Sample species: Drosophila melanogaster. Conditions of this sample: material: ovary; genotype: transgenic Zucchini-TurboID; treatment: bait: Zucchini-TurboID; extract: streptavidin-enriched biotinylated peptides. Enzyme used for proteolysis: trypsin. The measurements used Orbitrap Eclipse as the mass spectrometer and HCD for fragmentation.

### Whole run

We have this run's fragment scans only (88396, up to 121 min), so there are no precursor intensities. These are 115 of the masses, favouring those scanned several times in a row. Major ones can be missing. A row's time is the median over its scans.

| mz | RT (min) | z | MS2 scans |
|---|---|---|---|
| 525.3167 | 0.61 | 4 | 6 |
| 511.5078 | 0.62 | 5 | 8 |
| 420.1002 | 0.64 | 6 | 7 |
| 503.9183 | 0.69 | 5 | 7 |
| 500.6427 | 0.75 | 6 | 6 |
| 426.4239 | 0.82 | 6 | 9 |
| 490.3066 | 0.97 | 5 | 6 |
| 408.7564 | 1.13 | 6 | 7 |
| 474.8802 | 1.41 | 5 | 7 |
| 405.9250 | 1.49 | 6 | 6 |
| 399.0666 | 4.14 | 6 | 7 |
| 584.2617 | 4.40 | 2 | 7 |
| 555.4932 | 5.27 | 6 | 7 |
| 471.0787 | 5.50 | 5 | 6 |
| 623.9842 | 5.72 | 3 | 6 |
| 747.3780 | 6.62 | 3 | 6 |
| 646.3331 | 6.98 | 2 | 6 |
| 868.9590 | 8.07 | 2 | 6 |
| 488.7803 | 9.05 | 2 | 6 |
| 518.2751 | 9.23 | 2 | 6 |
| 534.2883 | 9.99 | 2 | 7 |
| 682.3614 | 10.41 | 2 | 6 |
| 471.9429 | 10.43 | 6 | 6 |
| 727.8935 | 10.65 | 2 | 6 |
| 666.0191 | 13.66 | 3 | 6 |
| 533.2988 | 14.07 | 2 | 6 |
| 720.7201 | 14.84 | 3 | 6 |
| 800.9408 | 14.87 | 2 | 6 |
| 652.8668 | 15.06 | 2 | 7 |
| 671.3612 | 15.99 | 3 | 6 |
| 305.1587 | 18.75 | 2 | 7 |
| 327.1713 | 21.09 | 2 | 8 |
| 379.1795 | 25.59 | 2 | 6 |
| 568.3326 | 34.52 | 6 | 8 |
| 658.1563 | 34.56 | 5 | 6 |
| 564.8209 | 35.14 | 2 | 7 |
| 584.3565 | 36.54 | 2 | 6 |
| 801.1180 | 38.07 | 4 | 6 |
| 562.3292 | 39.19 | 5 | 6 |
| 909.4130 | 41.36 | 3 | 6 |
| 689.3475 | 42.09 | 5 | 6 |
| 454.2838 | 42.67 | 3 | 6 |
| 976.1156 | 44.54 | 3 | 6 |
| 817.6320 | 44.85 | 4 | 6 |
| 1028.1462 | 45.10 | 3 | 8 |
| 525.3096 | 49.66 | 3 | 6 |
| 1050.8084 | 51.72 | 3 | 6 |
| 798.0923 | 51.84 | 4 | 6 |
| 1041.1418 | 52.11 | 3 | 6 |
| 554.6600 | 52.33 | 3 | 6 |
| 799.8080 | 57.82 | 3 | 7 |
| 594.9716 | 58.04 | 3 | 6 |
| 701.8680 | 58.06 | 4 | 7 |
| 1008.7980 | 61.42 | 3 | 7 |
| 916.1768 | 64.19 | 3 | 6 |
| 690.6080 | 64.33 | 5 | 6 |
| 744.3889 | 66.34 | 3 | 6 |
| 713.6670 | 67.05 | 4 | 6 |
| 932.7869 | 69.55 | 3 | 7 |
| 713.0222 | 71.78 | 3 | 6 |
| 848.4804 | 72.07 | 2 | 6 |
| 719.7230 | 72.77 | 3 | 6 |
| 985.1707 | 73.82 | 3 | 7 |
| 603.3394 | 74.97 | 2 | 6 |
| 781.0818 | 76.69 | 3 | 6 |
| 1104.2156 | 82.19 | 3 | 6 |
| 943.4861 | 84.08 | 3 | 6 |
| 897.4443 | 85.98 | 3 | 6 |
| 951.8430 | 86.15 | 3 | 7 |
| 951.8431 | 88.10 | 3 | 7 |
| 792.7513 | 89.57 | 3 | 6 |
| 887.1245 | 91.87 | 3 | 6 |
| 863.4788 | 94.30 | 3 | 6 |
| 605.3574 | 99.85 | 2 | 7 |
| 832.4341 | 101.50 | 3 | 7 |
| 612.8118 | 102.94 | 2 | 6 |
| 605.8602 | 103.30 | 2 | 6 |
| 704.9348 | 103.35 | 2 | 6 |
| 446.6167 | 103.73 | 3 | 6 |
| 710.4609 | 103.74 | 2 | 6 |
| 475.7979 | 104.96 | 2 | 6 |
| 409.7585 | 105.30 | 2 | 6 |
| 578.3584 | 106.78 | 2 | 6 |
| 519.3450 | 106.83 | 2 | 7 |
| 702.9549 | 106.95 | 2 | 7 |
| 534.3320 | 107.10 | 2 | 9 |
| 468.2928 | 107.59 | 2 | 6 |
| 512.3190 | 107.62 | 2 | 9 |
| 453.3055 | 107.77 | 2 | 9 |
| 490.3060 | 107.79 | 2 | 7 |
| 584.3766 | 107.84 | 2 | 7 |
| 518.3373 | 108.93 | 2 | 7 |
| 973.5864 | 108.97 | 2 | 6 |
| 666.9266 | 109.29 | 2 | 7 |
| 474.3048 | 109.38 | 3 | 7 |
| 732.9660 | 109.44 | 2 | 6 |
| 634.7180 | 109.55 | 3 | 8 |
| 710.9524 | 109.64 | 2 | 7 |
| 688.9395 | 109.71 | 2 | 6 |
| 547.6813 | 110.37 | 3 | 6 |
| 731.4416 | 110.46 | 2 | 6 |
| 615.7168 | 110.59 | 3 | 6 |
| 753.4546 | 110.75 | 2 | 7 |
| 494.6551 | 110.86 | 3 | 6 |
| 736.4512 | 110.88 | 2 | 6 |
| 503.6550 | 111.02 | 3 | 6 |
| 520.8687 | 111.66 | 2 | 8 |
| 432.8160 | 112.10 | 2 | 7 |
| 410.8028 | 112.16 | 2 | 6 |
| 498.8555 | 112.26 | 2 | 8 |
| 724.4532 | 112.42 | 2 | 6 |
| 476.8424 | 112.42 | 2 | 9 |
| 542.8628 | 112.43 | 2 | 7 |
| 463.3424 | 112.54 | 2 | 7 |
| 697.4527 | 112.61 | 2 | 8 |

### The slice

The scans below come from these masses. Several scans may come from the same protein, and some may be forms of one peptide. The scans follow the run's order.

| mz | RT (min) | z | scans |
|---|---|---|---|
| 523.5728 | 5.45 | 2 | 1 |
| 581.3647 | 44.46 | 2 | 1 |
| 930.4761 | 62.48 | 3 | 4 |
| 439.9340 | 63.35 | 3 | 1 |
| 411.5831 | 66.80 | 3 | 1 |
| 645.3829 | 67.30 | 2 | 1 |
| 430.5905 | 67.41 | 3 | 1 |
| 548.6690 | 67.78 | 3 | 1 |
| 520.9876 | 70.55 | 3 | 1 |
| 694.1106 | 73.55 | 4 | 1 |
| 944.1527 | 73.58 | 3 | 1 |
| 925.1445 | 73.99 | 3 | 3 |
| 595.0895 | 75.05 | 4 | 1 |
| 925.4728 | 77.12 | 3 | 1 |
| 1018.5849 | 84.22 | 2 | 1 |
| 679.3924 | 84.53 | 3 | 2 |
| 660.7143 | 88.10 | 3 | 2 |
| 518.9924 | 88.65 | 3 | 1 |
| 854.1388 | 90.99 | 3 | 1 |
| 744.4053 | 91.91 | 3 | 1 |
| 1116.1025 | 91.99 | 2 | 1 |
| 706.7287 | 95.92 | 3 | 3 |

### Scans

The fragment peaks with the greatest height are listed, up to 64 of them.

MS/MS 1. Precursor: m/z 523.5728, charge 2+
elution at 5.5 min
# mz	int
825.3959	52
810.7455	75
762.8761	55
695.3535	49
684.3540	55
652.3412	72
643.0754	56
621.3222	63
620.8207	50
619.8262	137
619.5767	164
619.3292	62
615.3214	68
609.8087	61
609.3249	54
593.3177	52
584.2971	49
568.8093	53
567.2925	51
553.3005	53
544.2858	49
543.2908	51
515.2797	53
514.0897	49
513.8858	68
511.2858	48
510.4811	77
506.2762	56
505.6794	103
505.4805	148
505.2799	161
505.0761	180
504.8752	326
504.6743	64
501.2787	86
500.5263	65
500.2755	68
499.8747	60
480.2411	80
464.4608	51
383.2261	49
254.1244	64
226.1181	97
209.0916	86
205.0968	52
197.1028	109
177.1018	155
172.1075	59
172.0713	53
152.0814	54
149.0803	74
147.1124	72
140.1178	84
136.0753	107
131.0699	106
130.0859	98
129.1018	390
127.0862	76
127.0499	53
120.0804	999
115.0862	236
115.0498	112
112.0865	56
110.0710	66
Identified fragments: no ion series assigned
Putative peptide: no confident match

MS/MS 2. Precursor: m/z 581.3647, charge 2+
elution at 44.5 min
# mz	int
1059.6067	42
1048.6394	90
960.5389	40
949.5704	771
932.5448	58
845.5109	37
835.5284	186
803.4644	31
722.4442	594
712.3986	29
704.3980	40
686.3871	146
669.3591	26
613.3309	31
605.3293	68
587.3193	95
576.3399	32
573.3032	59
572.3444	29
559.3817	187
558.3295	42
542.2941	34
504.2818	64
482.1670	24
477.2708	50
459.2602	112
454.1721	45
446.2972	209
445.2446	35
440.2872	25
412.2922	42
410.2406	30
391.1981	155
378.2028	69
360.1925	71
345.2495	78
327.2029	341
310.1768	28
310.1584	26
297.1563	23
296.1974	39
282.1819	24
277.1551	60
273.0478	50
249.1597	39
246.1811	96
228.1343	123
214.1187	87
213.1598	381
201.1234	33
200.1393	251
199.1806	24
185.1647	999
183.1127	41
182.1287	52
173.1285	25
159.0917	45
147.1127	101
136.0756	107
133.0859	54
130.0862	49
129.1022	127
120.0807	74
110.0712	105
Identified fragments: 129.10 [y1-H2O]; 130.09 [y1-NH3]; 136.08 [imm(Y)]; 147.11 [y1]; 173.13 [internal TV-CO]; 183.11 [internal TV-H2O]; 185.16 [a2]; 200.14 [internal NI-CO]; 201.12 [internal TV]; 213.16 [b2]; 214.12 [internal VN]; 228.13 [internal NI]; 246.18 [y2]; 249.16 [internal IY-CO]; 277.16 [internal IY]; 310.18 [b3-NH3]; 327.20 [b3]; 345.25 [y3]; 360.19 [internal YIT-H2O]; 378.20 [internal YIT]; 391.20 [internal NIY]; 412.29 [a4]; 440.29 [b4]; 446.30 [y4]; 477.27 [internal YITV]; 504.28 [internal NIYI]; 559.38 [y5]; 722.44 [y6]; 835.53 [y7]; 932.54 [y8-NH3]; 949.57 [y8]; 1048.64 [y9]
Putative peptide: LVNIYITVVK
Confidence in the match: very strong

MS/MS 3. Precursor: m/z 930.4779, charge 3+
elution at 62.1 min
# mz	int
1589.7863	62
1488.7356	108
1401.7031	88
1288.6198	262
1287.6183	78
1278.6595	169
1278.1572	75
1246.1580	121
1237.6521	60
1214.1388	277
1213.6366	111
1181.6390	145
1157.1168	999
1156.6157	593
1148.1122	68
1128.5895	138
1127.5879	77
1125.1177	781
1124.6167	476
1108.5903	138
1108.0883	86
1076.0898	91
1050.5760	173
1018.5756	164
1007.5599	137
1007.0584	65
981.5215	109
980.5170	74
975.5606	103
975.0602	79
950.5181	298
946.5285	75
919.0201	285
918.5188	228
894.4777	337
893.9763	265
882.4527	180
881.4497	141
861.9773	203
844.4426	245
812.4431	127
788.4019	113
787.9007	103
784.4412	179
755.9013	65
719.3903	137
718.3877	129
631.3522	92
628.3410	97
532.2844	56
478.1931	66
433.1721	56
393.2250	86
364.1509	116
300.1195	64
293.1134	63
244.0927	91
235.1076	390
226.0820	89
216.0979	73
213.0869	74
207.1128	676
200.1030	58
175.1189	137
Identified fragments: 175.12 [y1]; 207.11 [a2]; 235.11 [b2]; 300.12 [internal PDS]; 364.15 [b3]; 478.19 [b4]; 628.34 [y5]; 755.90 [y13-CH4SO^2]; 784.44 [y6]; 787.90 [y13^2]; 788.40 [y13^2 iso1]; 812.44 [y14-CH4SO^2]; 844.44 [y14^2]; 861.98 [y15-CH4SO^2]; 881.45 [y7-H2O]; 893.98 [y15^2]; 894.48 [y15^2 iso1]; 918.52 [y16-CH4SO^2]; 919.02 [y16-CH4SO^2 iso1]; 950.52 [y16^2]; 975.06 [y17-CH4SO^2]; 975.56 [y17-CH4SO^2 iso1]; 1007.06 [y17^2]; 1007.56 [y17^2 iso1]; 1018.58 [y18-CH4SO^2]; 1050.58 [y18^2]; 1076.09 [y19-CH4SO^2]; 1108.09 [y19^2]; 1108.59 [y19^2 iso1]; 1124.62 [y20-CH4SO^2]; 1125.12 [y20-CH4SO^2 iso1]; 1148.11 [y20-NH3^2]; 1156.62 [y20^2]; 1157.12 [y20^2 iso1]; 1181.64 [y21-CH4SO^2]; 1213.64 [y21^2]; 1214.14 [y21^2 iso1]; 1246.16 [y22-CH4SO^2]; 1278.16 [y22^2]; 1278.66 [y22^2 iso1]
Putative peptide: AYENPDSLLVLTQIVM[Oxidation]SDRPVQER
Confidence in the match: very strong

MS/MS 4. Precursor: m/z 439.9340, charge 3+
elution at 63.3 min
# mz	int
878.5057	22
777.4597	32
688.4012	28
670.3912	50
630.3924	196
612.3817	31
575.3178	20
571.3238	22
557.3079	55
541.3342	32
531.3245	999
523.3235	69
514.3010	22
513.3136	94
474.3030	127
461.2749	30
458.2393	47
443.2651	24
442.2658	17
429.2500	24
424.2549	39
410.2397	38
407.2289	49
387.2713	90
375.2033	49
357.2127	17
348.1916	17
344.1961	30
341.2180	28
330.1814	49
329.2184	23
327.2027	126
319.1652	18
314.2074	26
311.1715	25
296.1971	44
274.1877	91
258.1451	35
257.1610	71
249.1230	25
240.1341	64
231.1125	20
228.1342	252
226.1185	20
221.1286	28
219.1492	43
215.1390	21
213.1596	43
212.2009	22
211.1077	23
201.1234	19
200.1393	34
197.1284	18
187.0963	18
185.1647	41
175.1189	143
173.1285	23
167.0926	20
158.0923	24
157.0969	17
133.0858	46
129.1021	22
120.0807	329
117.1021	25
Identified fragments: 120.08 [imm(F)]; 129.10 [internal VG-CO]; 157.10 [internal VG]; 158.09 [y1-NH3]; 173.13 [internal SL-CO]; 175.12 [y1]; 185.16 [internal VL-CO]; 197.13 [internal LT-H2O]; 200.14 [a2]; 201.12 [internal SL]; 211.11 [b2-NH3]; 213.16 [internal VL]; 215.14 [internal LT]; 221.13 [internal TF-CO]; 228.13 [b2]; 231.11 [internal TF-H2O]; 240.13 [internal GSL-H2O]; 249.12 [internal TF]; 257.16 [y2-NH3]; 258.15 [internal GSL]; 274.19 [y2]; 296.20 [internal VLT-H2O]; 314.21 [internal VLT]; 327.20 [b3]; 330.18 [internal TFV-H2O]; 341.22 [internal QVL]; 348.19 [internal TFV]; 357.21 [internal VGSL]; 387.27 [y3]; 442.27 [internal QVLT]; 461.27 [internal VLTF]; 474.30 [y4]; 513.31 [y5-H2O]; 514.30 [y5-NH3]; 523.32 [b5-H2O]; 531.32 [y5]; 541.33 [b5]; 612.38 [y6-H2O]; 630.39 [y6]; 670.39 [b6-H2O]; 688.40 [b6]; 777.46 [y7]; 878.51 [y8]
Putative peptide: VQVLTFVGSLVR
Confidence in the match: very strong

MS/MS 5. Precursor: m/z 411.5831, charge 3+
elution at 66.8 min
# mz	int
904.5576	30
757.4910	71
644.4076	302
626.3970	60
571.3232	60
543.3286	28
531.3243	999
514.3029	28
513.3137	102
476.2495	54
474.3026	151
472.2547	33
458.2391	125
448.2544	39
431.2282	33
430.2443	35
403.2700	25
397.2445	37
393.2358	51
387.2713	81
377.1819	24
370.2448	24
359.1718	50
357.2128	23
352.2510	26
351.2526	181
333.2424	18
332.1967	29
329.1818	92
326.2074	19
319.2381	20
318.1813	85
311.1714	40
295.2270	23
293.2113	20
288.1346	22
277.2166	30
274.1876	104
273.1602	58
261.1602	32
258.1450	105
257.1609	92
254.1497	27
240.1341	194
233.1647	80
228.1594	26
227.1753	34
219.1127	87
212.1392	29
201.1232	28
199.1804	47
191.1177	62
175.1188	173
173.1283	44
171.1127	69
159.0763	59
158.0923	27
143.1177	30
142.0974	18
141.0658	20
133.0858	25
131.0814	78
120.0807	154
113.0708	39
Identified fragments: 120.08 [imm(F)]; 131.08 [a2]; 141.07 [b2-H2O]; 143.12 [internal VA-CO]; 158.09 [y1-NH3]; 159.08 [b2]; 171.11 [internal VA]; 173.13 [internal TV-CO]; 175.12 [y1]; 191.12 [internal AF-CO]; 199.18 [internal II-CO]; 201.12 [internal TV]; 219.11 [internal AF]; 227.18 [internal II]; 233.16 [internal FI-CO]; 240.13 [b3-H2O]; 257.16 [y2-NH3]; 258.15 [b3]; 261.16 [internal FI]; 274.19 [y2]; 311.17 [b4-H2O]; 318.18 [internal VAF]; 329.18 [b4]; 332.20 [internal AFI]; 357.21 [internal GSLV]; 370.24 [y3-NH3]; 387.27 [y3]; 448.25 [a5]; 458.24 [b5-H2O]; 474.30 [y4]; 476.25 [b5]; 513.31 [y5-H2O]; 514.30 [y5-NH3]; 531.32 [y5]; 571.32 [b6-H2O]; 626.40 [y6-H2O]; 644.41 [y6]; 757.49 [y7]; 904.56 [y8]
Putative peptide: GTVAFIIGSLVR
Confidence in the match: very strong

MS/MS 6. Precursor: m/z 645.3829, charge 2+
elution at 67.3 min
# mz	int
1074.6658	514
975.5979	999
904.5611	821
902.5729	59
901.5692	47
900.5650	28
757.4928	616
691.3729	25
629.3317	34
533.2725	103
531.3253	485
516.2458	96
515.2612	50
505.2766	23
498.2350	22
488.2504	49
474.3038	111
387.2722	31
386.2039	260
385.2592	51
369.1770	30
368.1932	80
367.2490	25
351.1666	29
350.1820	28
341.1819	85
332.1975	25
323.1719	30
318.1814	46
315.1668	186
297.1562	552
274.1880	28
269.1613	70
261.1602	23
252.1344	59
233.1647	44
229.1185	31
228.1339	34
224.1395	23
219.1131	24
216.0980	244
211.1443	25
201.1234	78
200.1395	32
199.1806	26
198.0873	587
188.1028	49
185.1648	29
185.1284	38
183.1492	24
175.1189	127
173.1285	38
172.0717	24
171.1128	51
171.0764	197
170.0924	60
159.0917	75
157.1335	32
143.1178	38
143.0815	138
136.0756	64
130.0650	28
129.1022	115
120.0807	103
Identified fragments: no ion series assigned
Putative peptide: no reliable match

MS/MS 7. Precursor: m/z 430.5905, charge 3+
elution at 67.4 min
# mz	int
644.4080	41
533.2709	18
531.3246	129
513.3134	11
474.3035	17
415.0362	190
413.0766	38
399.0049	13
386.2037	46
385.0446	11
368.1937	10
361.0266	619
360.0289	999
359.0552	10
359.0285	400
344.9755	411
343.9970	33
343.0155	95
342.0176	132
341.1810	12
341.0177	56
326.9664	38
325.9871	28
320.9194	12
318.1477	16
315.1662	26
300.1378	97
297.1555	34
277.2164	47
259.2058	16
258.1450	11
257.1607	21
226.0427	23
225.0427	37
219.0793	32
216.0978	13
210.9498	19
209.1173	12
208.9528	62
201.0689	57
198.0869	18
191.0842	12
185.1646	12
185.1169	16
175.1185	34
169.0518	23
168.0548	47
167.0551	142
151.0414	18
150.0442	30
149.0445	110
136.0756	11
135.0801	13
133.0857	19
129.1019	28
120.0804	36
Identified fragments: 120.08 [imm(F)]; 175.12 [y1]; 198.09 [b2-H2O]; 216.10 [b2]; 257.16 [y2-NH3]; 297.16 [b3-H2O]; 315.17 [b3]; 368.19 [b4-H2O]; 386.20 [b4]; 474.30 [y4]; 513.31 [y5-H2O]; 531.32 [y5]; 533.27 [b5]; 644.41 [y6]
Putative peptide: [Carbamidomethyl]-GTVAFIIGSLVR
Confidence in the match: weak

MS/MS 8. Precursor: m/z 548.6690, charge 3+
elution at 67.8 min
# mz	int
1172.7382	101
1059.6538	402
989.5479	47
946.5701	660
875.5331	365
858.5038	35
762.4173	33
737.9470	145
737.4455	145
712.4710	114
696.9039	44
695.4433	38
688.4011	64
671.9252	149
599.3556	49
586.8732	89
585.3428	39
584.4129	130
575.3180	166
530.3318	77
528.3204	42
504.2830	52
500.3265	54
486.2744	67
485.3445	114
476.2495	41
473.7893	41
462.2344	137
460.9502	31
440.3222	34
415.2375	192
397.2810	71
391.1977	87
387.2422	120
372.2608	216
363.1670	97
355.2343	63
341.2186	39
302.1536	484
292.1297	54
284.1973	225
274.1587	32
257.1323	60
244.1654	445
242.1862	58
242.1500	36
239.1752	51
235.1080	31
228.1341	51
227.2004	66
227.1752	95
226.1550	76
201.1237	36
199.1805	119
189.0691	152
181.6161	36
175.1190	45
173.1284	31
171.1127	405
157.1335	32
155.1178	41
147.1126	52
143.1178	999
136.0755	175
Identified fragments: 136.08 [imm(Y)]; 143.12 [a2]; 147.11 [y1]; 171.11 [b2]; 189.07 [internal MG]; 199.18 [internal LL-CO]; 226.16 [y2-H2O]; 227.18 [internal LL]; 228.13 [internal QV]; 235.11 [internal AY]; 242.19 [internal LK]; 244.17 [y2]; 274.16 [a3]; 284.20 [y5-NH3^2]; 292.13 [internal YQ]; 302.15 [b3]; 341.22 [internal QVL]; 355.23 [y3-NH3]; 363.17 [internal AYQ]; 372.26 [y3]; 391.20 [internal YQV]; 397.28 [internal GLLI]; 415.24 [internal MGLL]; 462.23 [internal AYQV]; 473.79 [y8^2]; 476.25 [internal IAYQ]; 485.34 [y4]; 504.28 [internal YQVL]; 530.33 [y9^2]; 584.41 [y5]; 585.34 [b6]; 586.87 [y10^2]; 671.93 [y12^2]; 695.44 [y6-NH3]; 712.47 [y6]; 737.45 [y13^2]; 737.95 [y13^2 iso1]; 858.50 [y7-NH3]; 875.53 [y7]; 946.57 [y8]; 1059.65 [y9]; 1172.74 [y10]
Putative peptide: AVMGLLIAYQVLKPK
Confidence in the match: very strong

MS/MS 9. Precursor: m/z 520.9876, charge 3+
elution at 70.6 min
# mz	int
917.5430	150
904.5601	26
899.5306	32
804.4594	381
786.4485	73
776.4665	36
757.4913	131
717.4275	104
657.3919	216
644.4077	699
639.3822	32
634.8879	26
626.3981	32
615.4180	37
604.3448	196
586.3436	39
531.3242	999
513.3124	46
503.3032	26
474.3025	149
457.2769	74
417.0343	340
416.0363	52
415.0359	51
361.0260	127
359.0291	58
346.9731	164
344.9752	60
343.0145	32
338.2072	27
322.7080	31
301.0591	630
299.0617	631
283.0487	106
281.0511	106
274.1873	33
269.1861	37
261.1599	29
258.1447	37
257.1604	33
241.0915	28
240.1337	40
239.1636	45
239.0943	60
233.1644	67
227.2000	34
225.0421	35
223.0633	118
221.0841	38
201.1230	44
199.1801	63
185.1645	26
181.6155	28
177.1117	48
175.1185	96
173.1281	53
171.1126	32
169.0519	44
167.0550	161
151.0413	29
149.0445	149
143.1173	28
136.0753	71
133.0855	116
Relative to scan 5, the neutral mass is about 328.21 Da heavier. The peaks in common include scan 5's y1, y2, y4, y5, y6, y7 and y8. Shifted by that mass: that scan's b4 to 657.39 (b7 here), b5 to 804.46 (b8 here).
Identified fragments: 143.12 [internal VA-CO]; 171.11 [internal VA]; 173.13 [a2]; 175.12 [y1]; 201.12 [b2]; 233.16 [internal FI-CO]; 240.13 [internal GTV-H2O]; 257.16 [y2-NH3]; 258.14 [internal GTV]; 261.16 [internal FI]; 274.19 [y2]; 322.71 [y6^2]; 457.28 [y4-NH3]; 474.30 [y4]; 513.31 [y5-H2O]; 531.32 [y5]; 626.40 [y6-H2O]; 639.38 [b7-H2O]; 644.41 [y6]; 657.39 [b7]; 757.49 [y7]; 776.47 [a8]; 786.45 [b8-H2O]; 804.46 [b8]; 899.53 [b9-H2O]; 904.56 [y8]; 917.54 [b9]
Putative peptide: TVKGTVAFIIGSLVR
Confidence in the match: very strong

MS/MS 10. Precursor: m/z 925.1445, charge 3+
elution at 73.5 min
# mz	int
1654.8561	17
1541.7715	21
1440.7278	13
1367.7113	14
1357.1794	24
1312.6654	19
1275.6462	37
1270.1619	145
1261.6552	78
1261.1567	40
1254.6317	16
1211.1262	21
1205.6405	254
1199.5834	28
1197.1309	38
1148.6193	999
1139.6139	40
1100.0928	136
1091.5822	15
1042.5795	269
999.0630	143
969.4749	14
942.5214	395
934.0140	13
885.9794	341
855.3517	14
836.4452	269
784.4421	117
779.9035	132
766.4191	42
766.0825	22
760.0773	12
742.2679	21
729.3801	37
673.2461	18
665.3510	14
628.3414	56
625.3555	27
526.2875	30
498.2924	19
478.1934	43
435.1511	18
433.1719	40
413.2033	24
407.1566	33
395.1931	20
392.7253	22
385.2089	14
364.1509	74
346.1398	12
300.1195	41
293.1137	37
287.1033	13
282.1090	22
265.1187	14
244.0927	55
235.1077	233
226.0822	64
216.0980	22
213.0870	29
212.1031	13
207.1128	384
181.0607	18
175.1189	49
Relative to scan 3, this peptide measures about 16.00 Da lighter. Recurring here: scan 3's b2, b3, b4, y1, y5 and y6. Moved by the same mass, divided by the ion's charge: scan 3's y13^2 to 779.90, y14^2 to 836.45, y15^2 to 885.98, y16^2 to 942.52, y17^2 to 999.06.
Identified fragments: 175.12 [y1]; 207.11 [a2]; 212.10 [internal NP]; 213.09 [internal PD]; 216.10 [internal EN-CO]; 226.08 [internal EN-H2O]; 235.11 [b2]; 244.09 [internal EN]; 265.12 [internal YE-CO]; 282.11 [internal PDS-H2O]; 293.11 [internal YE]; 300.12 [internal PDS]; 346.14 [b3-H2O]; 364.15 [b3]; 392.73 [y6^2]; 407.16 [internal YEN]; 413.20 [internal PDSL]; 433.17 [internal VMSD]; 478.19 [b4]; 526.29 [internal PDSLL]; 625.36 [internal PDSLLV]; 628.34 [y5]; 665.35 [y11^2]; 673.25 [b6-NH3]; 729.38 [y12^2]; 779.90 [y13^2]; 784.44 [y6]; 836.45 [y14^2]; 885.98 [y15^2]; 934.01 [y16-NH3^2]; 942.52 [y16^2]; 969.47 [y8-NH3]; 999.06 [y17^2]; 1042.58 [y18^2]; 1091.58 [y19-NH3^2]; 1100.09 [y19^2]; 1139.61 [y20-H2O^2]; 1148.62 [y20^2]; 1197.13 [y21-NH3^2]; 1199.58 [y10-NH3]; 1205.64 [y21^2]; 1261.16 [y22-H2O^2]; 1261.66 [y22-NH3^2]; 1270.16 [y22^2]; 1312.67 [y11-NH3]; 1440.73 [y12-NH3]; 1541.77 [y13-NH3]; 1654.86 [y14-NH3]
Putative peptide: AYENPDSLLVLTQIVMSDRPVQER
Confidence in the match: very strong

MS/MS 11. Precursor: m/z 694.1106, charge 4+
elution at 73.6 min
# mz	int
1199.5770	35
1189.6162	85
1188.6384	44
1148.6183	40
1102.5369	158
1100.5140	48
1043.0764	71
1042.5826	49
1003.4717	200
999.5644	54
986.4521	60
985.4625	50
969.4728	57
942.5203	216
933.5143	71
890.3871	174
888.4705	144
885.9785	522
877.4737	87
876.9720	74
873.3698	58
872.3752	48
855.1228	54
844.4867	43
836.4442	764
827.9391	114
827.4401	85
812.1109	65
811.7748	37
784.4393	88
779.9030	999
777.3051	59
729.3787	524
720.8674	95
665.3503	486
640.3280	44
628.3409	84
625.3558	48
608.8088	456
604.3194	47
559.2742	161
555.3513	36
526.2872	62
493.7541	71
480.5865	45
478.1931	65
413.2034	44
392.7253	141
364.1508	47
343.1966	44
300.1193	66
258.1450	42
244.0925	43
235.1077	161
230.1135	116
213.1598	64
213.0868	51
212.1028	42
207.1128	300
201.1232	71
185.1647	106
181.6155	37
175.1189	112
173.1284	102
The same neutral mass as scan 10, in a different charge state and at about the same time. The peaks in common include that scan's y11^2, y12^2, y13^2, y14^2, y15^2, y16^2, y18^2 and y20^2.
Identified fragments: 173.13 [internal SL-CO]; 175.12 [y1]; 185.16 [internal LV-CO]; 201.12 [internal SL]; 207.11 [a2]; 212.10 [internal NP]; 213.09 [internal PD]; 213.16 [internal LV]; 230.11 [internal TQ]; 235.11 [b2]; 244.09 [internal EN]; 300.12 [internal PDS]; 343.20 [internal LTQ]; 364.15 [b3]; 392.73 [y6^2]; 413.20 [internal PDSL]; 478.19 [b4]; 493.75 [y8^2]; 526.29 [internal PDSLL]; 559.27 [y9^2]; 608.81 [y10^2]; 625.36 [internal PDSLLV]; 628.34 [y5]; 665.35 [y11^2]; 720.87 [y12-NH3^2]; 729.38 [y12^2]; 777.31 [b7]; 779.90 [y13^2]; 784.44 [y6]; 827.44 [y14-H2O^2]; 827.94 [y14-NH3^2]; 836.44 [y14^2]; 872.38 [b8-H2O]; 873.37 [b8-NH3]; 876.97 [y15-H2O^2]; 877.47 [y15-NH3^2]; 885.98 [y15^2]; 890.39 [b8]; 933.51 [y16-H2O^2]; 942.52 [y16^2]; 969.47 [y8-NH3]; 985.46 [b9-H2O]; 986.45 [b9-NH3]; 1003.47 [b9]; 1042.58 [y18^2]; 1043.08 [y18^2 iso1]; 1100.51 [y9-NH3]; 1102.54 [b10]; 1148.62 [y20^2]; 1199.58 [y10-NH3]
Putative peptide: AYENPDSLLVLTQIVMSDRPVQER
Confidence in the match: very strong

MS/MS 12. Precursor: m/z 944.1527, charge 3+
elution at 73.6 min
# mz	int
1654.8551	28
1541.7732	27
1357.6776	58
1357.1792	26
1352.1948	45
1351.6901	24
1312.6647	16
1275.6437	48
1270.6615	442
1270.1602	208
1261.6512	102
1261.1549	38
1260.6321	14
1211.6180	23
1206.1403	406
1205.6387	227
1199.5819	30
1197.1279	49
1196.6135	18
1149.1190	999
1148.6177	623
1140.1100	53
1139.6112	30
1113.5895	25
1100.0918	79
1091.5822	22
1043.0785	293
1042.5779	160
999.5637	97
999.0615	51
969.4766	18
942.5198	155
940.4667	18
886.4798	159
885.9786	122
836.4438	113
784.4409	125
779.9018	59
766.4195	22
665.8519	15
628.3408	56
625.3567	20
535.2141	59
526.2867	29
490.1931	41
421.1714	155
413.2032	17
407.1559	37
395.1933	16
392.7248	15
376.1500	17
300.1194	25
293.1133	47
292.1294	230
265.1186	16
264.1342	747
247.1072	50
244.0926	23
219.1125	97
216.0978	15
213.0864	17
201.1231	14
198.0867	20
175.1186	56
Against scan 11, this peptide measures about 57.02 Da heavier. Recurring here: that scan's y6, y6^2, y13^2, y14^2, y15^2, y16^2, y18^2 and y20^2. Moved by the same mass: scan 11's b2 to 292.13, b3 to 421.17, b4 to 535.21.
Identified fragments: 175.12 [y1]; 201.12 [internal SL]; 213.09 [internal PD]; 216.10 [internal EN-CO]; 244.09 [internal EN]; 264.13 [a2]; 265.12 [internal YE-CO]; 292.13 [b2]; 293.11 [internal YE]; 300.12 [internal PDS]; 392.72 [y6^2]; 407.16 [internal YEN]; 413.20 [internal PDSL]; 421.17 [b3]; 526.29 [internal PDSLL]; 535.21 [b4]; 625.36 [internal PDSLLV]; 628.34 [y5]; 779.90 [y13^2]; 784.44 [y6]; 836.44 [y14^2]; 885.98 [y15^2]; 886.48 [y15^2 iso1]; 942.52 [y16^2]; 969.48 [y8-NH3]; 999.06 [y17^2]; 999.56 [y17^2 iso1]; 1042.58 [y18^2]; 1043.08 [y18^2 iso1]; 1091.58 [y19-NH3^2]; 1100.09 [y19^2]; 1139.61 [y20-H2O^2]; 1140.11 [y20-NH3^2]; 1148.62 [y20^2]; 1149.12 [y20^2 iso1]; 1197.13 [y21-NH3^2]; 1199.58 [y10-NH3]; 1205.64 [y21^2]; 1206.14 [y21^2 iso1]; 1261.15 [y22-H2O^2]; 1261.65 [y22-NH3^2]; 1270.16 [y22^2]; 1270.66 [y22^2 iso1]; 1312.66 [y11-NH3]; 1351.69 [y23^2]; 1352.19 [y23^2 iso1]; 1541.77 [y13-NH3]; 1654.86 [y14-NH3]
Putative peptide: [Carbamidomethyl]-AYENPDSLLVLTQIVMSDRPVQER
Confidence in the match: strong

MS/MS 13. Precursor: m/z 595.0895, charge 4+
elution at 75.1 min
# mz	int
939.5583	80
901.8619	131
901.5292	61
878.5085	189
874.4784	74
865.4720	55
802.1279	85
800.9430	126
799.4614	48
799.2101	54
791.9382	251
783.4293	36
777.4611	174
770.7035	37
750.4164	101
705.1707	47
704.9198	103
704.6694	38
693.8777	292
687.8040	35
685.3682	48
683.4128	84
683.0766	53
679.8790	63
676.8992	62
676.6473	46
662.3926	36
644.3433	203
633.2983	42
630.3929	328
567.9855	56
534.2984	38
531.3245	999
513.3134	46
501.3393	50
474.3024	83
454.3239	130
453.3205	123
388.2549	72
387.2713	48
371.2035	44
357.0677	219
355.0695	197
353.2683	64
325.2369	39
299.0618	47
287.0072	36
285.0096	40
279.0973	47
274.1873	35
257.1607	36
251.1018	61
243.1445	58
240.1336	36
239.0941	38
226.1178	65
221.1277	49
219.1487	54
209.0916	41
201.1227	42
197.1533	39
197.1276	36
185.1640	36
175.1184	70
Against scan 4, the neutral mass is about 1059.55 Da heavier. The peaks in common include scan 4's y1, y2, y3, y4, y5, y6, y7 and y8.
Identified fragments: 175.12 [y1]; 201.12 [internal SI]; 226.12 [b2-NH3]; 243.14 [b2]; 257.16 [y2-NH3]; 274.19 [y2]; 371.20 [b3]; 387.27 [y3]; 474.30 [y4]; 513.31 [y5-H2O]; 531.32 [y5]; 534.30 [b14^3]; 630.39 [y6]; 633.30 [b5]; 644.34 [b11^2]; 685.37 [b12-NH3^2]; 693.88 [b12^2]; 750.42 [b13^2]; 777.46 [y7]; 791.94 [b14-H2O^2]; 800.94 [b14^2]; 865.47 [b15-H2O^2]; 874.48 [b15^2]; 878.51 [y8]
Putative peptide: NKQFDASIRVQVLTFVGSLVR
Confidence in the match: very strong

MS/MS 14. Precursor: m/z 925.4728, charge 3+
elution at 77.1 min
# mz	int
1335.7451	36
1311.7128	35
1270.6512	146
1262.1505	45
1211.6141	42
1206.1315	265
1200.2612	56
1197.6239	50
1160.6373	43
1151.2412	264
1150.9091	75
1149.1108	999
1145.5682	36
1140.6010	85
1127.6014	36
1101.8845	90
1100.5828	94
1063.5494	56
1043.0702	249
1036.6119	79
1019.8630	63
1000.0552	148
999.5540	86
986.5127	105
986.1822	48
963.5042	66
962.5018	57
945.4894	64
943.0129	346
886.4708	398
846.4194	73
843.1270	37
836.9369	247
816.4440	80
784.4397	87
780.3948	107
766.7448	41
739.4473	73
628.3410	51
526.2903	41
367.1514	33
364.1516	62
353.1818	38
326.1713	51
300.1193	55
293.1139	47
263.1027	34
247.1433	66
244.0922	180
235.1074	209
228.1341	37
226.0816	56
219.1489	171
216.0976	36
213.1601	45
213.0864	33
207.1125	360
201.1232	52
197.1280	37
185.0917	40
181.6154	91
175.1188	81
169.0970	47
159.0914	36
Compared with scan 11, the neutral mass is about 0.98 Da heavier. Shared peaks include scan 11's b2, b3, y1, y5 and y6. Shifted by that mass, divided by the ion's charge: that scan's y13^2 to 780.39, y14^2 to 836.94, y15^2 to 886.47, y16^2 to 943.01, y18^2 to 1043.07.
Identified fragments: 175.12 [y1]; 185.09 [internal PD-CO]; 197.13 [internal PV]; 201.12 [internal SL]; 207.11 [a2]; 213.09 [internal PD]; 213.16 [internal LV]; 216.10 [internal EN-CO]; 226.08 [internal EN-H2O]; 228.13 [internal VQ]; 235.11 [b2]; 244.09 [internal EN]; 293.11 [internal YE]; 300.12 [internal PDS]; 364.15 [b3]; 526.29 [internal PDSLL]; 628.34 [y5]; 780.39 [y13^2]; 784.44 [y6]; 836.94 [y14^2]; 886.47 [y15^2]; 943.01 [y16^2]; 999.55 [y17^2]; 1000.06 [y17^2 iso1]; 1043.07 [y18^2]; 1100.58 [y19^2]; 1140.60 [y20-NH3^2]; 1149.11 [y20^2]; 1197.62 [b11-H2O]; 1206.13 [y21^2]; 1262.15 [y22-NH3^2]; 1270.65 [y22^2]
Putative peptide: AYENPDSLLVLTQ[Deamidated]IVMSDRPVQER
Confidence in the match: strong

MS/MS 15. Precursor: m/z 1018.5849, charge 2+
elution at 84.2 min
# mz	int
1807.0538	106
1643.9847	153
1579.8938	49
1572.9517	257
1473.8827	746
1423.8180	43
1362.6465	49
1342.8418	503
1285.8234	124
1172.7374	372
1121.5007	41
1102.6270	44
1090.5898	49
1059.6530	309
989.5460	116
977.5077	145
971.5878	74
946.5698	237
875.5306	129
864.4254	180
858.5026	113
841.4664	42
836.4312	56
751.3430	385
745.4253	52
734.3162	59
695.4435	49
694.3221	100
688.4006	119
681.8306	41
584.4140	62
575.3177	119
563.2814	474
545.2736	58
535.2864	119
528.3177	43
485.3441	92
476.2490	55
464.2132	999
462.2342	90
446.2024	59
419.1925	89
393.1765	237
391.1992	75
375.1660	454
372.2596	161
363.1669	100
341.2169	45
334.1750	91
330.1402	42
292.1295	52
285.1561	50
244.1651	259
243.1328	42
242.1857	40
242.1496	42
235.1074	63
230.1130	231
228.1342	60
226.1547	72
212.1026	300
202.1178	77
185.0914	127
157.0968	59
Against scan 8, the neutral mass is about 392.17 Da heavier. The peaks in common include that scan's y2, y3, y4, y5, y7, y8, y9 and y10. Moved by the same mass: that scan's b2 to 563.28 (b5 here), b3 to 694.32 (b6 here), b6 to 977.51 (b9 here).
Identified fragments: 202.12 [a2]; 212.10 [b2-H2O]; 226.15 [y2-H2O]; 228.13 [internal QV]; 230.11 [b2]; 235.11 [internal YA]; 242.19 [internal LK]; 244.17 [y2]; 292.13 [internal YQ]; 334.18 [internal YAV]; 341.22 [internal QVL]; 363.17 [internal AYQ]; 372.26 [y3]; 375.17 [b3-H2O]; 391.20 [internal YQV]; 393.18 [b3]; 446.20 [b4-H2O]; 462.23 [internal AYQV]; 464.21 [b4]; 476.25 [internal IAYQ]; 485.34 [y4]; 535.29 [a5]; 545.27 [b5-H2O]; 563.28 [b5]; 584.41 [y5]; 694.32 [b6]; 695.44 [y6-NH3]; 751.34 [b7]; 836.43 [a8]; 858.50 [y7-NH3]; 864.43 [b8]; 875.53 [y7]; 946.57 [y8]; 977.51 [b9]; 1059.65 [y9]; 1090.59 [b10]; 1172.74 [y10]; 1285.82 [y11]; 1342.84 [y12]; 1473.88 [y13]; 1572.95 [y14]; 1643.98 [y15]; 1807.05 [y16]
Putative peptide: [Carbamidomethyl]-ATYAVMGLLIAYQVLKPK
Confidence in the match: moderate

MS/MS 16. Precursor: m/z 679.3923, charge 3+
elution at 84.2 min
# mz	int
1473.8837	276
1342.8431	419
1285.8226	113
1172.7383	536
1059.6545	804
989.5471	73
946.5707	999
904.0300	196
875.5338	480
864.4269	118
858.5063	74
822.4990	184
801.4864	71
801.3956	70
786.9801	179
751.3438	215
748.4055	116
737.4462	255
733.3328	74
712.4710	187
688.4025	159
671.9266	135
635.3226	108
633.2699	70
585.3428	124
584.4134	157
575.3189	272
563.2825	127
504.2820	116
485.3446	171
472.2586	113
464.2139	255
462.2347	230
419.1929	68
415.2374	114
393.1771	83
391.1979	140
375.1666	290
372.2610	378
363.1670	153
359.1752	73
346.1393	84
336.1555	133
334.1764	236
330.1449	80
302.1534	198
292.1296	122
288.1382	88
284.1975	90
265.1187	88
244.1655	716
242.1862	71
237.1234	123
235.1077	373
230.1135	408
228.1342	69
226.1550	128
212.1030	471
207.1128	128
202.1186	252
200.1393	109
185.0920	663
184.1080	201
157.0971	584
Compared with scan 8, the neutral mass is about 392.17 Da heavier. Shared peaks include scan 8's y5, y6, y7, y8, y9, y10, y12^2 and y13^2. Shifted by that mass: that scan's b2 to 563.28 (b5 here).
Identified fragments: 200.14 [internal QV-CO]; 202.12 [a2]; 207.11 [internal YA-CO]; 212.10 [b2-H2O]; 226.16 [y2-H2O]; 228.13 [internal QV]; 230.11 [b2]; 235.11 [internal YA]; 237.12 [internal TY-CO]; 242.19 [internal LK]; 244.17 [y2]; 265.12 [internal TY]; 284.20 [y5-NH3^2]; 288.14 [internal VMG]; 292.13 [internal YQ]; 302.15 [internal AVM]; 334.18 [internal YAV]; 336.16 [internal TYA]; 359.18 [internal AVMG]; 363.17 [internal AYQ]; 372.26 [y3]; 375.17 [b3-H2O]; 391.20 [internal YQV]; 393.18 [b3]; 415.24 [internal MGLL]; 462.23 [internal AYQV]; 464.21 [b4]; 485.34 [y4]; 504.28 [internal YQVL]; 563.28 [b5]; 584.41 [y5]; 671.93 [y12^2]; 712.47 [y6]; 733.33 [b7-H2O]; 737.45 [y13^2]; 751.34 [b7]; 786.98 [y14^2]; 822.50 [y15^2]; 858.51 [y7-NH3]; 864.43 [b8]; 875.53 [y7]; 904.03 [y16^2]; 946.57 [y8]; 1059.65 [y9]; 1172.74 [y10]; 1285.82 [y11]; 1342.84 [y12]; 1473.88 [y13]
Putative peptide: [Carbamidomethyl]-ATYAVMGLLIAYQVLKPK
Confidence in the match: moderate

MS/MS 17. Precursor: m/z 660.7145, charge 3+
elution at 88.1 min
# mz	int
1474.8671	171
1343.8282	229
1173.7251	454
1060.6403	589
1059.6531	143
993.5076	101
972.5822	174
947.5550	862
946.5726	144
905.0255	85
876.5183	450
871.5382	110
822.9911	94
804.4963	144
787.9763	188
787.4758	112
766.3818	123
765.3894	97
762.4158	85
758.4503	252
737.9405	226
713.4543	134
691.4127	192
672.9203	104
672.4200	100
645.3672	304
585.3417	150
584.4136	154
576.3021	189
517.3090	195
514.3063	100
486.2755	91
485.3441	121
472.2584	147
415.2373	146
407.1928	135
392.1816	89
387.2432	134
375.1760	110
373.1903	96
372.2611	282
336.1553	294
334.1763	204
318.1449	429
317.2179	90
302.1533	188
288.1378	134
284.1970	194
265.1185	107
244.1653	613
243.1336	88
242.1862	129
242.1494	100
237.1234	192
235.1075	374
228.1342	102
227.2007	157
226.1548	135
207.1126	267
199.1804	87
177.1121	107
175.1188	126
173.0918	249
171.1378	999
Compared with scan 8, the neutral mass is about 336.14 Da heavier. Shared peaks include scan 8's y2, y3, y4 and y5.
Identified fragments: 173.09 [b2]; 207.11 [internal YA-CO]; 226.15 [y2-H2O]; 235.11 [internal YA]; 237.12 [internal TY-CO]; 242.19 [internal LK]; 244.17 [y2]; 265.12 [internal TY]; 284.20 [y5-NH3^2]; 288.14 [internal VMG]; 302.15 [internal AVM]; 318.14 [b3-H2O]; 334.18 [internal YAV]; 336.16 [b3]; 372.26 [y3]; 392.18 [internal YQ[Deamidated]V]; 407.19 [b4]; 415.24 [internal MGLL]; 485.34 [y4]; 584.41 [y5]; 672.42 [y12^2]; 672.92 [y12^2 iso1]; 713.45 [y6]; 737.94 [y13^2]; 787.48 [y14^2]; 787.98 [y14^2 iso1]; 822.99 [y15^2]; 876.52 [y7]; 947.56 [y8]; 1060.64 [y9]; 1173.73 [y10]; 1343.83 [y12]; 1474.87 [y13]
Putative peptide: ATYAVMGLLIAYQ[Deamidated]VLKPK
Confidence in the match: very strong

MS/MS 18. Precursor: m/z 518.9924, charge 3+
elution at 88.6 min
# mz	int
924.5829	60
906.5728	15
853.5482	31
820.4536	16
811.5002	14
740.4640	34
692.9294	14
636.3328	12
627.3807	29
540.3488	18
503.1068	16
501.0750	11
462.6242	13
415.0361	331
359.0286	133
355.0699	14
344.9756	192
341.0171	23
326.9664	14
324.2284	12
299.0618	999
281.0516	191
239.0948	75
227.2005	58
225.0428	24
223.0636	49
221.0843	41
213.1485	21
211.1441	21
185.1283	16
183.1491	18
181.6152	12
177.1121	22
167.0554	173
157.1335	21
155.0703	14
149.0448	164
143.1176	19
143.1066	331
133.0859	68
Identified fragments: 143.12 [a2]; 636.33 [y6]; 692.93 [y13^2]; 820.45 [y8]
Putative peptide: AVPLILKALAAFAEK
Confidence in the match: weak

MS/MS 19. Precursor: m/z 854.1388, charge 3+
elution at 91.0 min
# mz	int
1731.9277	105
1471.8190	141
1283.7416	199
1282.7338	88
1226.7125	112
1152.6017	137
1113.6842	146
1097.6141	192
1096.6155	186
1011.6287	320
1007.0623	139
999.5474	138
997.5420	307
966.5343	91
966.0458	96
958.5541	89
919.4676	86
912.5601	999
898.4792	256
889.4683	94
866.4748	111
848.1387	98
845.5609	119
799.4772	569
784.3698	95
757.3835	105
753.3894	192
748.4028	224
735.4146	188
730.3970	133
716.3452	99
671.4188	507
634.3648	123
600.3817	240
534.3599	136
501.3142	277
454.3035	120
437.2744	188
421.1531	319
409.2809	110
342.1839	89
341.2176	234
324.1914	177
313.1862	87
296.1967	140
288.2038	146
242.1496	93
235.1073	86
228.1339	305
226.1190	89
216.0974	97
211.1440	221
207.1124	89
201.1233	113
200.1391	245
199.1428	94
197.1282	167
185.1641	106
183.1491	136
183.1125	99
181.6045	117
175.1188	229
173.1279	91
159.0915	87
Identified fragments: 173.13 [internal TV-CO]; 175.12 [y1]; 183.11 [internal TV-H2O]; 183.15 [internal PI-CO]; 200.14 [a2]; 201.12 [internal TV]; 211.14 [internal PI]; 216.10 [internal NT]; 228.13 [b2]; 242.15 [internal LQ]; 288.20 [y2]; 313.19 [internal LQA]; 324.19 [b3-NH3]; 341.22 [b3]; 342.18 [internal PIM]; 437.27 [b4-NH3]; 454.30 [b4]; 501.31 [y4]; 600.38 [y5]; 671.42 [y6]; 730.40 [b6-H2O]; 748.40 [b6]; 799.48 [y7]; 848.14 [p-H2O^3]; 912.56 [y8]; 1011.63 [y9]; 1226.71 [y11]; 1283.74 [y12]; 1471.82 [y14]
Putative peptide: QVLLMYPIMSTGNTVLQAVNVLR
Confidence in the match: very strong

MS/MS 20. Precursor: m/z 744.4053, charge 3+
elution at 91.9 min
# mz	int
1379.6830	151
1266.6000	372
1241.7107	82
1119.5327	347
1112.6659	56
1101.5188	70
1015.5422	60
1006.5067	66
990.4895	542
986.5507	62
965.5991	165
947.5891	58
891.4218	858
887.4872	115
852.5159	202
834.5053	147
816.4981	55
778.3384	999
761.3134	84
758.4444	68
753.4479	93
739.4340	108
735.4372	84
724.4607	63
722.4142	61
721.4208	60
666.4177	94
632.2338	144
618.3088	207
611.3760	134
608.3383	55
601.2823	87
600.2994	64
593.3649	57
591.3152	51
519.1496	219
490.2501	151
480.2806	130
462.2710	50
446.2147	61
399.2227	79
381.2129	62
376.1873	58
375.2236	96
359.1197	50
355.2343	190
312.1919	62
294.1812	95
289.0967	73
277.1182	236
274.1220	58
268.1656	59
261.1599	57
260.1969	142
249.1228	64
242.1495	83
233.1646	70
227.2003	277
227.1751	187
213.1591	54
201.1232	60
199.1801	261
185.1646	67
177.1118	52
Identified fragments: 185.16 [internal VL-CO]; 199.18 [a2]; 201.12 [internal LS]; 213.16 [internal VL]; 227.18 [b2]; 233.16 [internal LF-CO]; 242.15 [internal LQ]; 249.12 [internal FE-CO]; 260.20 [y2]; 261.16 [internal LF]; 274.12 [internal IC[Carbamidomethyl]]; 277.12 [internal FE]; 289.10 [internal C[Carbamidomethyl]Q]; 294.18 [internal PTL-H2O]; 312.19 [internal PTL]; 355.23 [b3]; 359.12 [internal QDD]; 375.22 [y3]; 376.19 [internal FEV]; 399.22 [internal PTLS]; 446.21 [y7^2]; 490.25 [y4]; 519.15 [internal C[Carbamidomethyl]QDD]; 600.30 [y5-H2O]; 601.28 [y5-NH3]; 611.38 [internal PTLSVL]; 618.31 [y5]; 666.42 [b6]; 735.44 [b7-H2O]; 753.45 [b7]; 761.31 [y6-NH3]; 778.34 [y6]; 834.51 [b8-H2O]; 852.52 [b8]; 891.42 [y7]; 947.59 [b9-H2O]; 965.60 [b9]; 990.49 [y8]; 1101.52 [y9-H2O]; 1112.67 [b10]; 1119.53 [y9]; 1241.71 [b11]; 1266.60 [y10]; 1379.68 [y11]
Putative peptide: LLQPTLSVLFEVIC[Carbamidomethyl]QDDLK
Confidence in the match: very strong

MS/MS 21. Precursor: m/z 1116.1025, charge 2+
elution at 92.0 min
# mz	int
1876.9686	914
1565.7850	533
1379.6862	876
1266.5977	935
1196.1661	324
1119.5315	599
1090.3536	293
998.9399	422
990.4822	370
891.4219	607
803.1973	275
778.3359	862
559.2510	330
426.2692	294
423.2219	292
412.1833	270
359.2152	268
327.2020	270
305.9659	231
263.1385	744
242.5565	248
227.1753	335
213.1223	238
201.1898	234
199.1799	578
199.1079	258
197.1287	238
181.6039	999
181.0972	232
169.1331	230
The same neutral mass as scan 20, in a different charge state and at about the same time. The peaks in common include that scan's b2, y6, y7, y8, y9, y10 and y11.
Identified fragments: 181.10 [internal PT-H2O]; 199.11 [internal PT]; 199.18 [a2]; 227.18 [b2]; 778.34 [y6]; 891.42 [y7]; 990.48 [y8]; 1119.53 [y9]; 1266.60 [y10]; 1379.69 [y11]; 1565.79 [y13]; 1876.97 [y16]
Putative peptide: LLQPTLSVLFEVIC[Carbamidomethyl]QDDLK
Confidence in the match: very strong

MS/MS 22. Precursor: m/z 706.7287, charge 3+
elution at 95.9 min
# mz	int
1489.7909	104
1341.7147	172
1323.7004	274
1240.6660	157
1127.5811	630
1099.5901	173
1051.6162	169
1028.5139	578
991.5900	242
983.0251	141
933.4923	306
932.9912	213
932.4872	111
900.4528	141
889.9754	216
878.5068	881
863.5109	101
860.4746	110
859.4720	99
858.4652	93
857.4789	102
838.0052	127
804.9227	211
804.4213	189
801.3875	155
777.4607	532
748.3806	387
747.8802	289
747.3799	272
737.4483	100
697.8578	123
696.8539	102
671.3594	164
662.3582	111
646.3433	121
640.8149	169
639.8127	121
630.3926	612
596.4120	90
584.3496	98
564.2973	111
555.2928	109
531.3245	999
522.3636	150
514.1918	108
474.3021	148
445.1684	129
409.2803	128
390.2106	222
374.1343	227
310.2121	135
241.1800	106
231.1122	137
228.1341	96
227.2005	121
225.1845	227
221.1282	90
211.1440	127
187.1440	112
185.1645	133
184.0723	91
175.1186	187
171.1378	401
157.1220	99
Compared with scan 13, the neutral mass is about 259.16 Da lighter. Shared peaks include that scan's y1, y4, y5, y6, y7 and y8. Shifted by that mass, divided by the ion's charge: scan 13's b5 to 374.13 (b3 here), b12^2 to 564.30 (b10^2 here), b14^2 to 671.36 (b12^2 here).
Identified fragments: 175.12 [y1]; 228.13 [internal VQ]; 231.11 [a2]; 374.13 [b3]; 445.17 [b4]; 474.30 [y4]; 514.19 [b5-H2O]; 531.32 [y5]; 555.29 [b10-H2O^2]; 564.30 [b10^2]; 630.39 [y6]; 662.36 [b12-H2O^2]; 671.36 [b12^2]; 737.45 [y13^2]; 777.46 [y7]; 801.39 [b7]; 878.51 [y8]; 900.45 [b8]; 991.59 [y9]; 1028.51 [b9]; 1099.59 [a10]; 1127.58 [b10]; 1240.67 [b11]; 1323.70 [b12-H2O]; 1341.71 [b12]
Putative peptide: [Gln->pyro-Glu]-QFDASIRVQVLTFVGSLVR
Confidence in the match: very strong

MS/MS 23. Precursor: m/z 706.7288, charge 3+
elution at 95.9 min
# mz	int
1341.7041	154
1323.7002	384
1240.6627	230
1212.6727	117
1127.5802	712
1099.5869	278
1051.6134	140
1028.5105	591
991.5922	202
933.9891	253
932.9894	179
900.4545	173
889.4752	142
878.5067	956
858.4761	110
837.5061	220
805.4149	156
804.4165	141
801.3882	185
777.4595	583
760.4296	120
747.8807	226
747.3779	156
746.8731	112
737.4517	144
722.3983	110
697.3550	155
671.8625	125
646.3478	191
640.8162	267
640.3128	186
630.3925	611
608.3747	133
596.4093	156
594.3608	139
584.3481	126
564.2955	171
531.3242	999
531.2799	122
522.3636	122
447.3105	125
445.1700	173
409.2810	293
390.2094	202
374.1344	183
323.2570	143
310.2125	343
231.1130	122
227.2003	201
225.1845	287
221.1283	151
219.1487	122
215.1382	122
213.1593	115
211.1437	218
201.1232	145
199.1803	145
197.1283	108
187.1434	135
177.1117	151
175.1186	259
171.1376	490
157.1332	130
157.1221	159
The same precursor as scan 22 and at about the same time. Recurring here: that scan's b12, y1, y5, y6, y7, y8, y9 and y13^2.
Identified fragments: 175.12 [y1]; 187.14 [internal LT-CO]; 197.13 [internal LT-H2O]; 201.12 [internal SI]; 213.16 [internal VL]; 215.14 [internal LT]; 231.11 [a2]; 374.13 [b3]; 445.17 [b4]; 531.32 [y5]; 564.30 [b10^2]; 630.39 [y6]; 737.45 [y13^2]; 760.43 [y7-NH3]; 777.46 [y7]; 801.39 [b7]; 837.51 [y15^2]; 878.51 [y8]; 900.45 [b8]; 991.59 [y9]; 1028.51 [b9]; 1099.59 [a10]; 1127.58 [b10]; 1212.67 [a11]; 1240.66 [b11]; 1323.70 [b12-H2O]; 1341.70 [b12]
Putative peptide: [Gln->pyro-Glu]-QFDASIRVQVLTFVGSLVR
Confidence in the match: very strong

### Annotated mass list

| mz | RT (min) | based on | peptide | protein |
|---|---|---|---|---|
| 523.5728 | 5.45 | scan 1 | no label | - |
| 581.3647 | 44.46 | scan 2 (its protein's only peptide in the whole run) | LVNIYITVVK | loj (rests on one peptide) |
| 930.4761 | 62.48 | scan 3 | AYENPDSLLVLTQIVM[Oxidation]SDRPVQER | FI03275p (B5RIL6) |
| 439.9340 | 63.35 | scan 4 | VQVLTFVGSLVR | FI03275p (B5RIL6) |
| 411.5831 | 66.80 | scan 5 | GTVAFIIGSLVR | FI03275p (B5RIL6) |
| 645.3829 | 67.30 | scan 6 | no label | - |
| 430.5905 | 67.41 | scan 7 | [Carbamidomethyl]-GTVAFIIGSLVR (only a guess) | FI03275p (B5RIL6), if the peptide is right |
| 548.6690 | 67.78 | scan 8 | AVMGLLIAYQVLKPK | Neb-cGP |
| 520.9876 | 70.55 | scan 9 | TVKGTVAFIIGSLVR | FI03275p (B5RIL6) |
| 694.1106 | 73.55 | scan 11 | AYENPDSLLVLTQIVMSDRPVQER | FI03275p (B5RIL6) |
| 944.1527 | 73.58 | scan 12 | [Carbamidomethyl]-AYENPDSLLVLTQIVMSDRPVQER | FI03275p (B5RIL6) |
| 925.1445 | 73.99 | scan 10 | AYENPDSLLVLTQIVMSDRPVQER | FI03275p (B5RIL6) |
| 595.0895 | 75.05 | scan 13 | NKQFDASIRVQVLTFVGSLVR | FI03275p (B5RIL6) |
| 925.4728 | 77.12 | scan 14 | AYENPDSLLVLTQ[Deamidated]IVMSDRPVQER | FI03275p (B5RIL6) |
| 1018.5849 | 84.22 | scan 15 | [Carbamidomethyl]-ATYAVMGLLIAYQVLKPK (uncertain) | Neb-cGP, if the peptide is right |
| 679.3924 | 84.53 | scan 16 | [Carbamidomethyl]-ATYAVMGLLIAYQVLKPK (uncertain) | Neb-cGP, if the peptide is right |
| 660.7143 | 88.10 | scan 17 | ATYAVMGLLIAYQ[Deamidated]VLKPK | Neb-cGP |
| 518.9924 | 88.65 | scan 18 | AVPLILKALAAFAEK (uncertain) | FI03275p (B5RIL6), if the peptide is right |
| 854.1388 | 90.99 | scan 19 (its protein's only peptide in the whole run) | QVLLMYPIMSTGNTVLQAVNVLR | kri (rests on one peptide) |
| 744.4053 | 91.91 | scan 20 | LLQPTLSVLFEVIC[Carbamidomethyl]QDDLK | FI03275p (B5RIL6) |
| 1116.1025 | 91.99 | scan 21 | LLQPTLSVLFEVIC[Carbamidomethyl]QDDLK | FI03275p (B5RIL6) |
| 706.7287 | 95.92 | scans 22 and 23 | [Gln->pyro-Glu]-QFDASIRVQVLTFVGSLVR | FI03275p (B5RIL6) |

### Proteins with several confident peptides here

- Scans 3, 4, 5, 9, 10, 11, 12, 13, 14, 20, 21, 22 and 23: 7 peptides of FI03275p (CG32164-RA, B5RIL6). These scans cover residues 71-94, 137-151, 309-329 and 340-358 of its 1120 residues. Scans 7 and 18 may belong here too.
- Scans 8 and 17: 2 peptides of Neb-cGP, isoform A (Neb-cGP, Q9W2U8). These scans cover residues 29-46 of its 48 residues. Scans 15 and 16 may belong here too.